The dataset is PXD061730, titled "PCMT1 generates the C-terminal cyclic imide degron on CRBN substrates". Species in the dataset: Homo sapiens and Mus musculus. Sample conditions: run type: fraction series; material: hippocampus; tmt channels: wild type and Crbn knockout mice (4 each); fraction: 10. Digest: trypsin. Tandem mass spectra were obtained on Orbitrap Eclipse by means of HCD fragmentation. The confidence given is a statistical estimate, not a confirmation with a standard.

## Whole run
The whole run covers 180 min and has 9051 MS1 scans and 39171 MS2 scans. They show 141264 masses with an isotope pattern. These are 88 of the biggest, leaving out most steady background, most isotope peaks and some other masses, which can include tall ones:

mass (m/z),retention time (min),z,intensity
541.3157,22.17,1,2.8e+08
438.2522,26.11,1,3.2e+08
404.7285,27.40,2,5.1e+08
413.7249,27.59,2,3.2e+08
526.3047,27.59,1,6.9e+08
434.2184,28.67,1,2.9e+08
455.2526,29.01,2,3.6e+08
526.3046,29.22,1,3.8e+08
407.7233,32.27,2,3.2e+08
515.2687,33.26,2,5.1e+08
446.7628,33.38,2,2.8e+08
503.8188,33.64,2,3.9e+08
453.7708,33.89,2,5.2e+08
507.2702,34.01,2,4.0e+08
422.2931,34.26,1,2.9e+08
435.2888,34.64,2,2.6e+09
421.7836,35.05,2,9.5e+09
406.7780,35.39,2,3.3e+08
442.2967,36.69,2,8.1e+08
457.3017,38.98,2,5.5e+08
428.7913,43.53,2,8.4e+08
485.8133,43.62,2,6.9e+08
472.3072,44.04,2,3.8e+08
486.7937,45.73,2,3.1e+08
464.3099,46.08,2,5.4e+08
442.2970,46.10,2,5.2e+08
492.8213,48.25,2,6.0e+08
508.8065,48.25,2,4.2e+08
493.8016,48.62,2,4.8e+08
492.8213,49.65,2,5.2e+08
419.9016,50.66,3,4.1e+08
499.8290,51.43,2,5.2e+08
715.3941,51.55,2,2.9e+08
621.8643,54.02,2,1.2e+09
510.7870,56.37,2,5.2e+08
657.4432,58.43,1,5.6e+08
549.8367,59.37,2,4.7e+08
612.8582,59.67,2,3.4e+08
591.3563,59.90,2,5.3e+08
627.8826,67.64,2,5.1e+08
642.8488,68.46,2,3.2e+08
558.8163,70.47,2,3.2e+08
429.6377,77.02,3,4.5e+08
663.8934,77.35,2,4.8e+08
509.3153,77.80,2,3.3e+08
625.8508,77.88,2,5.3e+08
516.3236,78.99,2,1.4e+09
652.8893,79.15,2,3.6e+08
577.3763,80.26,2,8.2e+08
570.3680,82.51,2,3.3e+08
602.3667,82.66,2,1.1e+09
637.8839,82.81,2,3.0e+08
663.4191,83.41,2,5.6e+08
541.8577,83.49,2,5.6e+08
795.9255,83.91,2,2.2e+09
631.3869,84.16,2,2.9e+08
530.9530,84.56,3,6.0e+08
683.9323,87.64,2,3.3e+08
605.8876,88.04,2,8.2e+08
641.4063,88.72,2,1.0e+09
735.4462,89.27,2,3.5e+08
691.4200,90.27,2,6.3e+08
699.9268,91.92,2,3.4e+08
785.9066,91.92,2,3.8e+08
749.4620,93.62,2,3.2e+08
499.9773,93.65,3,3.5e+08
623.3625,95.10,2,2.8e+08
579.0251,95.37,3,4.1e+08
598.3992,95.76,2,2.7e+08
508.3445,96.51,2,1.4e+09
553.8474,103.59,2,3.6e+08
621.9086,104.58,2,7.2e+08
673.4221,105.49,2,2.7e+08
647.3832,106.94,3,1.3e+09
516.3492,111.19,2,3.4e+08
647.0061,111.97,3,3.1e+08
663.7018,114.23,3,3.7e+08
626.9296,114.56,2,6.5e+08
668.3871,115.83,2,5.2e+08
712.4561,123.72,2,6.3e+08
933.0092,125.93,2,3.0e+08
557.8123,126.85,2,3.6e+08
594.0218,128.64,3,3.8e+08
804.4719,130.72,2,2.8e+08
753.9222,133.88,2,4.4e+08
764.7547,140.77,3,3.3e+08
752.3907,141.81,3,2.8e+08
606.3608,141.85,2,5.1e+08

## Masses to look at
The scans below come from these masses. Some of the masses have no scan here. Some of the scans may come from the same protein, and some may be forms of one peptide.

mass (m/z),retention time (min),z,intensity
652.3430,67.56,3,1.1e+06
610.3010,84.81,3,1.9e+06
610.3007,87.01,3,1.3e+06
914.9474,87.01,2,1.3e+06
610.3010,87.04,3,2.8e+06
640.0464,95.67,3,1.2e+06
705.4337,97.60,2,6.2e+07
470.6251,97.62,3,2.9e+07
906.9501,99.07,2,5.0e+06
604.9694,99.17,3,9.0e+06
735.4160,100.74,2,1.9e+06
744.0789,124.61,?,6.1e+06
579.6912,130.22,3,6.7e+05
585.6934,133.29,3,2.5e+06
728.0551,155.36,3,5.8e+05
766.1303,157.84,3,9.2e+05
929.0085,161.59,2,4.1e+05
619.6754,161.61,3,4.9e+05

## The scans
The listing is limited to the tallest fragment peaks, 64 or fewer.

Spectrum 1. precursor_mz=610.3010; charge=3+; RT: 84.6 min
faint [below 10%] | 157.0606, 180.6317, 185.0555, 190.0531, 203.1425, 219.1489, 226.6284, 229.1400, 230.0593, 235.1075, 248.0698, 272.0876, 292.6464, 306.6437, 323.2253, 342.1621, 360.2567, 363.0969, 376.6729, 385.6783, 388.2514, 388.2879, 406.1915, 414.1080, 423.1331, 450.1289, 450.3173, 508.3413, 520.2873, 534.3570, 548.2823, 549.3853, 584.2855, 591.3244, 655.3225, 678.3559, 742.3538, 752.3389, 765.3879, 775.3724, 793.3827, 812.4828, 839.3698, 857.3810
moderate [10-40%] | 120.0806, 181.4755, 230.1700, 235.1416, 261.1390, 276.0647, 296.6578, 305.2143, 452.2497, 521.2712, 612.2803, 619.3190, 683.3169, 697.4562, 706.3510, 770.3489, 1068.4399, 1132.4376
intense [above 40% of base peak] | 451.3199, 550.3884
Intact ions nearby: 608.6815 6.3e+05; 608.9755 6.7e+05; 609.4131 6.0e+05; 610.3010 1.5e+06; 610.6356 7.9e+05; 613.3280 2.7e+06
Marked peaks: y1 451.32 | y2 550.39 | immonium F 120.08 | b3 683.32 | b1 452.25 | b2 612.28 | b7-CH4SO 1068.44 | b4 770.35 | b7 1132.44 | int C(cam)D 276.06 | y6-H2O++ 521.27 | tag ion 305.21 | y3 697.46 | b3-CH4SO 619.32 | b4-CH4SO 706.35 | a3 655.32 | b2-CH4SO 548.28 | int SC(cam)D 363.10 | b5 857.38 | y4 812.48 | b5-H2O 839.37 | int SC(cam) 248.07 | a2 584.29 | b4-H2O 752.34 | b5-CH4SO 793.38 | int C(cam)DF 423.13 | int SC(cam)-H2O 230.06 | a4 742.35 | int SSC(cam)D 450.13
Proposed peptides:
#1 (tmtpro)-M(ox)C(cam)ASSC(cam)DFVK(tmtpro) (99%)
Source protein: Lymphocyte antigen 6H (Ly6h, Q9WUC3)

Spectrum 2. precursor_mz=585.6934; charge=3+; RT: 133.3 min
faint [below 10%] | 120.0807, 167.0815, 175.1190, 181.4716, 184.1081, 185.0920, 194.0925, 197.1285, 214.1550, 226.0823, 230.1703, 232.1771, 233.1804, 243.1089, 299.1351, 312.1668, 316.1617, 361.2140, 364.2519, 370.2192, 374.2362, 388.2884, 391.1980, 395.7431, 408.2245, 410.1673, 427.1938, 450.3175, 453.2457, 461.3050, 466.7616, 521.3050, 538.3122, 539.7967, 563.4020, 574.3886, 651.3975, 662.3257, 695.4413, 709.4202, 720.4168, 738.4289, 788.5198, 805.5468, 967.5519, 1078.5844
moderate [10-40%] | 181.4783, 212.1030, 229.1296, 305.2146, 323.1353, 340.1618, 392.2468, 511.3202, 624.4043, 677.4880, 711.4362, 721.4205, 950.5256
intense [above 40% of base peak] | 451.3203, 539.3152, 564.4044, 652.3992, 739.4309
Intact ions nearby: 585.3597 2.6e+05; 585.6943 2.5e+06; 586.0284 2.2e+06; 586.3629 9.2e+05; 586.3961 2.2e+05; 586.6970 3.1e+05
Marked peaks: y2 564.40 | b4 739.43 | y1 451.32 | b3 652.40 | b2 539.32 | int PN 212.10 | int PNQ 340.16 | b4-H2O 721.42 | b1 392.25 | y3 677.49 | a3 624.40 | a4 711.44 | b6 950.53 | a2 511.32 | tag ion 305.21 | b2-H2O 521.31 | int SP-H2O 167.08 | immonium F 120.08 | int NQ 243.11 | b7 1078.58 | y4-NH3 788.52 | int PN-CO 184.11 | int SPNQ 427.19 | y4 805.55 | int SPN 299.14 | int SP 185.09 | a1 364.25 | int PNQI 453.25
Proposed peptides:
#1 (tmtpro)-SFLSPNQILK(tmtpro) (99%)
Source protein: ATP synthase peripheral stalk subunit OSCP, mitochondrial (Atp5po, Q9DB20)

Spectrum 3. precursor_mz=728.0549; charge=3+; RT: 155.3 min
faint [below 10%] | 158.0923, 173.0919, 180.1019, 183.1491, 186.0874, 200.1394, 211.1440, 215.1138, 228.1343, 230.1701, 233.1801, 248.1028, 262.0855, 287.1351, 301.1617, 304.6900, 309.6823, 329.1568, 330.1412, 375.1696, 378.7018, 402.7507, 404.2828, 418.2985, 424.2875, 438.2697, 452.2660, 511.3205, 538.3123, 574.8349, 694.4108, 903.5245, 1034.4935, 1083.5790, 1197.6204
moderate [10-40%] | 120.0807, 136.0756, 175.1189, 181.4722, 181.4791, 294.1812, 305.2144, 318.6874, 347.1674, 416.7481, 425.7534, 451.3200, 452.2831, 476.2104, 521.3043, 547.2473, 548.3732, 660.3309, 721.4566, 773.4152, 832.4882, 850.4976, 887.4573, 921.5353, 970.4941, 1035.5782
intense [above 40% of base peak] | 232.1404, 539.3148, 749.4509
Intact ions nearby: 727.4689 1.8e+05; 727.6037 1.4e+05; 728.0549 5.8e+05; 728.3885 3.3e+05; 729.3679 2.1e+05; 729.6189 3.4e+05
Marked peaks: y2 232.14 | b2 539.31 | b4 749.45 | y6 660.33 | y3 347.17 | y5 547.25 | b1 452.28 | b2-H2O 521.30 | b5-H2O 832.49 | y9-CH4SO 970.49 | b5 850.50 | y8 887.46 | b7 1035.58 | b6 921.54 | immonium F 120.08 | tag ion 305.21 | y7 773.42 | a4 721.46 | y1 175.12 | y4 476.21 | int PL-CO 183.15 | int NLM(ox) 375.17 | y3-NH3 330.14 | b6-H2O 903.52 | int TA 173.09 | y10-CH4SO 1083.58 | y11-CH4SO 1197.62 | int M(ox)N 262.09 | y1-NH3 158.09 | a1 424.29 | int PL 211.14 | y2-NH3 215.11 | y3-H2O 329.16 | y9 1034.49 | int AN 186.09 | y7-NH3++ 378.70 | int NL 228.13 | int TAN 287.14 | a2 511.32 | int NL-CO 200.14
Proposed peptides:
#1 (tmtpro)-FSPLTANLM(ox)NLLAEN(deam)GR (99%)
Source protein: ATP synthase peripheral stalk subunit OSCP, mitochondrial (Atp5po, Q9DB20)

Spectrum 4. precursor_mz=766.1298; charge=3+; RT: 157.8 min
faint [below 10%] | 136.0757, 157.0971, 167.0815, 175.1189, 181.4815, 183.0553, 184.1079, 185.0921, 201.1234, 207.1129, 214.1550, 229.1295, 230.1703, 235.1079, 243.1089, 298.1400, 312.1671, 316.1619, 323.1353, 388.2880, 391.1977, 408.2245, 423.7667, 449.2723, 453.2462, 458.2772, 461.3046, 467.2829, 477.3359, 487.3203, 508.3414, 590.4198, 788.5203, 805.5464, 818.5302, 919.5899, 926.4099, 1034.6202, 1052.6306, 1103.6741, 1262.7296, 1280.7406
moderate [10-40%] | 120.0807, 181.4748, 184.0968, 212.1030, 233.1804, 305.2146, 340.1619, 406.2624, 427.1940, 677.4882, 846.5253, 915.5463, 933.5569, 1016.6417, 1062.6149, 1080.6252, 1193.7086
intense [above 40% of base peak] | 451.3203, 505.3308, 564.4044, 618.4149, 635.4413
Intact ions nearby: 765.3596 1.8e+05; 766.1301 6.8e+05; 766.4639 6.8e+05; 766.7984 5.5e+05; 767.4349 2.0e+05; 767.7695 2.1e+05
Against scan 2, the neutral mass is about 541.31 Da heavier. Recurring here: scan 2's y1, y2, y3 and y4. Moved by the same mass: scan 2's b1 to 933.56 (b5 here), b2 to 1080.63 (b6 here), b3 to 1193.71 (b7 here), b4 to 1280.74 (b8 here).
Marked peaks: y2 564.40 | y1 451.32 | b3 618.41 | b2 505.33 | b5-H2O 915.55 | b4 846.53 | int PNQ 340.16 | immonium F 120.08 | y3 677.49 | b5 933.56 | int PN 212.10 | b1 406.26 | tag ion 305.21 | b6 1080.63 | y6 1016.64 | b6-H2O 1062.61 | b7 1193.71 | int SPNQ 427.19 | b5-H2O++ 458.28 | int NQ 243.11 | b4++ 423.77 | int PNQI 453.25 | b2-H2O 487.32 | a2 477.34 | y4 805.55 | int LS 201.12 | y4-NH3 788.52 | a4 818.53 | int SF-CO 207.11 | a3 590.42 | a6 1052.63 | int SP-H2O 167.08 | b8 1280.74 | int PN-CO 184.11 | int SP 185.09 | y5 919.59 | b8-H2O 1262.73 | y7 1103.67 | int SP-CO 157.10 | int SF 235.11 | b5++ 467.28
Proposed peptides:
#1 (tmtpro)-TVLK(succ)SFLSPNQILK(tmtpro) (90%)
Source protein: ATP synthase peripheral stalk subunit OSCP, mitochondrial (Atp5po, Q9DB20)

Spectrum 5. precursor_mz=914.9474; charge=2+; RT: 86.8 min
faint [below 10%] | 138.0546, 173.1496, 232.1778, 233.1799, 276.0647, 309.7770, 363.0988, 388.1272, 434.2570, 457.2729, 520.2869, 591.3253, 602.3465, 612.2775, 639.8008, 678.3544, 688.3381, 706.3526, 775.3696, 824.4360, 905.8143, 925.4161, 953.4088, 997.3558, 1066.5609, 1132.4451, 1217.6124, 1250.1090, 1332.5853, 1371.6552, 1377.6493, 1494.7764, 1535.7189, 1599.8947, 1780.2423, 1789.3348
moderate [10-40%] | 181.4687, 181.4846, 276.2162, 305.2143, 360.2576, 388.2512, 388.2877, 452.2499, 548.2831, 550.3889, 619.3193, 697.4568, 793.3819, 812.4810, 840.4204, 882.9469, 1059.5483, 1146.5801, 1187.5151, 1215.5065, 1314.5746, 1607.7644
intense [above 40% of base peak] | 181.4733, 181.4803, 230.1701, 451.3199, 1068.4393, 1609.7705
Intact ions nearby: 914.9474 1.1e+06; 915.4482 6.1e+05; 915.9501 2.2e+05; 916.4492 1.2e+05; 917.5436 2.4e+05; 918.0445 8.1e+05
Same neutral mass as scan 1, at another charge, but 2 min later. The peaks in common include scan 1's b1, b2, b7, y1, y2, y3 and y4.
Marked peaks: y1 451.32 | b7-CH4SO 1068.44 | y3 697.46 | tag ion 305.21 | b8-CH4SO 1215.51 | y2 550.39 | b3-CH4SO 619.32 | b2-CH4SO 548.28 | b9-CH4SO 1314.57 | y7 1146.58 | p-CH4SO++ 882.95 | y6 1059.55 | b1 452.25 | y4 812.48 | b5-CH4SO 793.38 | y8 1217.61 | b4-CH4SO 706.35 | b7 1132.45 | b6-CH4SO 953.41 | int SC(cam)D 363.10 | b2 612.28 | y9 1377.65
Proposed peptides:
#1 (tmtpro)-M(ox)C(cam)ASSC(cam)DFVK(tmtpro) (99%)
Source protein: Lymphocyte antigen 6H (Ly6h, Q9WUC3)

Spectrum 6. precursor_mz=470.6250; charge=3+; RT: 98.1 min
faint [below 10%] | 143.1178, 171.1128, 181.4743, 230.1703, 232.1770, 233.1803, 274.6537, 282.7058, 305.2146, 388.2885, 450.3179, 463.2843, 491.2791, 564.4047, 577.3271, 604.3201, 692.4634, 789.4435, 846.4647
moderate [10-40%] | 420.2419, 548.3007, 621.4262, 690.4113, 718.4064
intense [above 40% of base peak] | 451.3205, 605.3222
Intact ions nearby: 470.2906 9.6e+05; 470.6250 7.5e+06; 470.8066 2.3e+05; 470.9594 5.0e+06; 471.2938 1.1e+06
Marked peaks: b4 605.32 | y1 451.32 | b5 718.41 | y3 621.43 | b3 548.30 | a5 690.41 | b1 420.24 | a4 577.33 | int GI-CO 143.12 | b2 491.28 | y2 564.40 | b7 846.46 | y4 692.46 | b6 789.44 | tag ion 305.21 | y2++ 282.71 | a2 463.28 | int GI 171.11
Proposed peptides:
#1 (tmtpro)-DAGGIAGLK(tmtpro) (99%)
Source protein: Amino acid transporter heavy chain SLC3A2 (Slc3a2, P10852)

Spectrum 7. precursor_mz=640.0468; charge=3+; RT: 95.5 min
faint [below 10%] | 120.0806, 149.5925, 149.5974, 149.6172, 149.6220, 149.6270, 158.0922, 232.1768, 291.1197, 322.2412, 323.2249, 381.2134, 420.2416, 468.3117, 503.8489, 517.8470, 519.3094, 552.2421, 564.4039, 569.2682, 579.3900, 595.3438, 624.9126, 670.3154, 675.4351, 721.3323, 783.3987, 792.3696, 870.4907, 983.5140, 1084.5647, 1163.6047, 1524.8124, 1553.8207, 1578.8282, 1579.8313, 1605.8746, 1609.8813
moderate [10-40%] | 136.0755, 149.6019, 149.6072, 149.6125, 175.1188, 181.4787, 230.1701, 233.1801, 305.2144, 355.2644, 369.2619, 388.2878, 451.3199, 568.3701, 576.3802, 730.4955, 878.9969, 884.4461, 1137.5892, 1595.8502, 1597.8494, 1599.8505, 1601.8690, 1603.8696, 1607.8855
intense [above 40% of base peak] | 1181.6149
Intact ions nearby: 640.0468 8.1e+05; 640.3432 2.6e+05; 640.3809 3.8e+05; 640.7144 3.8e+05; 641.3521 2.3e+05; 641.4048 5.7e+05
Marked peaks: y11 1181.61 | tag ion 305.21 | y8 884.45 | b1++ 369.26 | y1 175.12 | b5++ 568.37 | immonium Y 136.08 | y11-H2O 1163.60 | b4++ 517.85 | y7 783.40 | y6 670.32 | y5 569.27 | y9 983.51 | b7++ 675.44 | b6++ 624.91 | b3++ 468.31 | y10 1084.56 | y1-NH3 158.09 | y5-NH3 552.24
Proposed peptides:
#1 (tmtpro)-K(tmtpro)PTVTLTYGSSR (99%)
Source protein: Zinc finger CCCH domain-containing protein 14 (Zc3h14, Q8BJ05)

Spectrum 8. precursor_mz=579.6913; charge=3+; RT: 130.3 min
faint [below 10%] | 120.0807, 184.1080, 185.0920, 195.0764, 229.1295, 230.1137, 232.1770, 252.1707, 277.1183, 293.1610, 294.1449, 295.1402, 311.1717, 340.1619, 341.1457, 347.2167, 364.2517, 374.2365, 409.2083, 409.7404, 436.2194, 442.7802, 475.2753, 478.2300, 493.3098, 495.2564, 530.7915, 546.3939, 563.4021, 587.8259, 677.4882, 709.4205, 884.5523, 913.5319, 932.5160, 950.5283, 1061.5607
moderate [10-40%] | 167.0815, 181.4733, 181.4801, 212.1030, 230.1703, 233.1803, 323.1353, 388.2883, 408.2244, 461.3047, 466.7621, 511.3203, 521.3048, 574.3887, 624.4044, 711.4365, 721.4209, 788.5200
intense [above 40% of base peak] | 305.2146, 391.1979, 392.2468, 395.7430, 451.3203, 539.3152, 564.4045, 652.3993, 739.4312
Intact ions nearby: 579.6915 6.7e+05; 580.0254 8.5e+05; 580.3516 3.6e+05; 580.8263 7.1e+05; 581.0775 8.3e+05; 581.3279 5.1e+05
Marked peaks: -
Proposed peptides: no peptide assigned

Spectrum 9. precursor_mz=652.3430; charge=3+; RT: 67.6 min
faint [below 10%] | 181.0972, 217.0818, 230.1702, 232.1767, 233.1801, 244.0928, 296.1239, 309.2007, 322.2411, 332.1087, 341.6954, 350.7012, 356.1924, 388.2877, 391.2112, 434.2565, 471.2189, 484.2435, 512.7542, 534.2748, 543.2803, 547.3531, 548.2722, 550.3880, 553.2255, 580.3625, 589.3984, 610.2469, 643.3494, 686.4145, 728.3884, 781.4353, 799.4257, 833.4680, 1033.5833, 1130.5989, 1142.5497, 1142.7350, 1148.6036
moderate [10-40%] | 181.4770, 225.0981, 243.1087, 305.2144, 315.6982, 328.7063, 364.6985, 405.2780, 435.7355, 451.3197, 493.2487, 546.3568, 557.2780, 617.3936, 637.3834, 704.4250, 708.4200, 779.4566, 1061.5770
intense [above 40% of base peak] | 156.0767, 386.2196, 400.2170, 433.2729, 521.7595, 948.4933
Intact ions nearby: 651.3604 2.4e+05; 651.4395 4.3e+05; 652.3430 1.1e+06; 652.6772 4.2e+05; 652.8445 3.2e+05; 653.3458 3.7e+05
Marked peaks: b1 433.27 | y1 451.32 | y3 637.38 | y4 708.42 | tag ion 305.21 | a1 405.28 | y5 779.46 | y6-NH3 833.47 | y2 580.36 | int ADG 244.09
Proposed peptides:
#1 (tmtpro)-QPM(ox)NAADGAAAGEK(tmtpro) (90%)
Source protein: Amino acid transporter heavy chain SLC3A2 (Slc3a2, P10852)

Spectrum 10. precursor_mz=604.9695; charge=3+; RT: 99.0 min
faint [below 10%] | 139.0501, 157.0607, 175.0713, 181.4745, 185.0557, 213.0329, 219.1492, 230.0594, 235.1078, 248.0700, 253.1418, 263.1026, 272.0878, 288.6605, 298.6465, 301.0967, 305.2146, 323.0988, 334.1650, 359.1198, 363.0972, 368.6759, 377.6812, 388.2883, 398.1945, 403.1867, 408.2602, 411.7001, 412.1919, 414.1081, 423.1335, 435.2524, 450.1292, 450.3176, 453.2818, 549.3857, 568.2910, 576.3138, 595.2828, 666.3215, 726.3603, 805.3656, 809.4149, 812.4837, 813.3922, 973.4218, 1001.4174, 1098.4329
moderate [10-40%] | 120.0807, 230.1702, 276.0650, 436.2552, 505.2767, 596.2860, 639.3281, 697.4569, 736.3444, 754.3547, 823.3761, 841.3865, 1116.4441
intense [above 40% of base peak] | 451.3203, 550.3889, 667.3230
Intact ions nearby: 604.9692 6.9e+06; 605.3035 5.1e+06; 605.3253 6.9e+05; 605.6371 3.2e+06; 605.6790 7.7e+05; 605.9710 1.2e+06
Compared with scan 5, the neutral mass is about 15.99 Da lighter. Recurring here: that scan's y1, y2, y3 and y4. Shifted by that mass: that scan's b1 to 436.26, b2 to 596.29, b7 to 1116.44.
Marked peaks: y1 451.32 | y2 550.39 | b3 667.32 | b2 596.29 | b1 436.26 | immonium F 120.08 | b7 1116.44 | b4 754.35 | int C(cam)D 276.07 | b4-H2O 736.34 | b5 841.39 | y3 697.46 | a3 639.33 | b5-H2O 823.38 | tag ion 305.21 | int DF-CO 235.11 | y4 812.48 | int SC(cam)D 363.10 | a4 726.36 | a1 408.26 | a2 568.29 | int SS-H2O 157.06 | int SC(cam) 248.07 | int SC(cam)-H2O 230.06 | a5 813.39 | int C(cam)DF 423.13 | a6 973.42 | int SS 175.07 | b6 1001.42 | int SSC(cam)D 450.13 | int DF 263.10 | b7-H2O 1098.43
Proposed peptides:
#1 (tmtpro)-MC(cam)ASSC(cam)DFVK(tmtpro) (99%)
Source protein: Lymphocyte antigen 6H (Ly6h, Q9WUC3)

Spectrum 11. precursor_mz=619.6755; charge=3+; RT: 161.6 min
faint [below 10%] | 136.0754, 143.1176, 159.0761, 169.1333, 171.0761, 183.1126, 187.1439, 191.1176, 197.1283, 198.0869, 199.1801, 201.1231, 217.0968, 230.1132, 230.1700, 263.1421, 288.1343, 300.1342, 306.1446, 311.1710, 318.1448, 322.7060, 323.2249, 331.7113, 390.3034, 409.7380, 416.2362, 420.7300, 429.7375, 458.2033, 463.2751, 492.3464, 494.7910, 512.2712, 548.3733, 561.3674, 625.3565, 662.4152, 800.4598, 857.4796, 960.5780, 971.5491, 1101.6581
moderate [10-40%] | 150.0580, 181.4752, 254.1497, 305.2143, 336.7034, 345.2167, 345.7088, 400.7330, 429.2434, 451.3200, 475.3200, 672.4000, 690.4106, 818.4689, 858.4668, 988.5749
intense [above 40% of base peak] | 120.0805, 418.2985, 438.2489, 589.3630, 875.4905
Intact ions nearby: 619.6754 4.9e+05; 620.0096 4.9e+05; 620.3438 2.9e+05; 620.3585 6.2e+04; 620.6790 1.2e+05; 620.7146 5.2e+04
Marked peaks: b6 875.49 | b3 589.36 | immonium F 120.08 | b1 418.30 | b2 475.32 | b7 988.57 | b5 818.47 | y1 150.06 | b4 690.41 | tag ion 305.21 | b6-NH3 858.47 | b4-H2O 672.40 | int IS-H2O 183.11 | a1 390.30 | a7 960.58 | int IS 201.12 | y2 263.14 | a3 561.37 | int SA 159.08 | b7-NH3 971.55 | b8 1101.66 | b6-H2O 857.48 | int SAF 306.14 | a4 662.42 | int SAF-H2O 288.13 | int TQ 230.11 | b5-H2O 800.46
Proposed peptides:
#1 (tmtpro)-LGNTQGIISAFSTIM (99%)
Source protein: ATP synthase peripheral stalk subunit OSCP, mitochondrial (Atp5po, Q9DB20)

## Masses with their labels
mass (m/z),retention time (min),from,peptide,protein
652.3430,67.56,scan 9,(tmtpro)-QPM(ox)NAADGAAAGEK(tmtpro),Slc3a2
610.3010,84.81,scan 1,(tmtpro)-M(ox)C(cam)ASSC(cam)DFVK(tmtpro),Ly6h
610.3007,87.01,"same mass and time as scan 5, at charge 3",(tmtpro)-M(ox)C(cam)ASSC(cam)DFVK(tmtpro),Ly6h
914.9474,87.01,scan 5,(tmtpro)-M(ox)C(cam)ASSC(cam)DFVK(tmtpro),Ly6h
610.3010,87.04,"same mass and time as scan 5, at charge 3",(tmtpro)-M(ox)C(cam)ASSC(cam)DFVK(tmtpro),Ly6h
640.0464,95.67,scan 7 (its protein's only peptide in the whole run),(tmtpro)-K(tmtpro)PTVTLTYGSSR,Zc3h14 (rests on one peptide)
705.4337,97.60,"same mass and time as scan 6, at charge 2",(tmtpro)-DAGGIAGLK(tmtpro),Slc3a2
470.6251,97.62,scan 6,(tmtpro)-DAGGIAGLK(tmtpro),Slc3a2
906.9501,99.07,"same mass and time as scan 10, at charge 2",(tmtpro)-MC(cam)ASSC(cam)DFVK(tmtpro),Ly6h
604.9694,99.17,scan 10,(tmtpro)-MC(cam)ASSC(cam)DFVK(tmtpro),Ly6h
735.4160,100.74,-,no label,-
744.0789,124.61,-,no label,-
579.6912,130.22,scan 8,no label,-
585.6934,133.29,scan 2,(tmtpro)-SFLSPNQILK(tmtpro),Atp5po
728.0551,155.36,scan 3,(tmtpro)-FSPLTANLM(ox)NLLAEN(deam)GR,Atp5po
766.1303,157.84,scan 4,(tmtpro)-TVLK(succ)SFLSPNQILK(tmtpro),Atp5po
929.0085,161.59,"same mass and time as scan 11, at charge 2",(tmtpro)-LGNTQGIISAFSTIM,Atp5po
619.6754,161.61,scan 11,(tmtpro)-LGNTQGIISAFSTIM,Atp5po

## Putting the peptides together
- Scans 2, 3, 4 and 11: 4 peptides of ATP synthase peripheral stalk subunit OSCP, mitochondrial (Atp5po, Q9DB20). These scans cover residues 101-132 and 159-172 of its 213 residues.
- Scans 6 and 9: 2 peptides of Amino acid transporter heavy chain SLC3A2 (Slc3a2, P10852). These scans cover residues 22-35 and 130-138 of its 526 residues.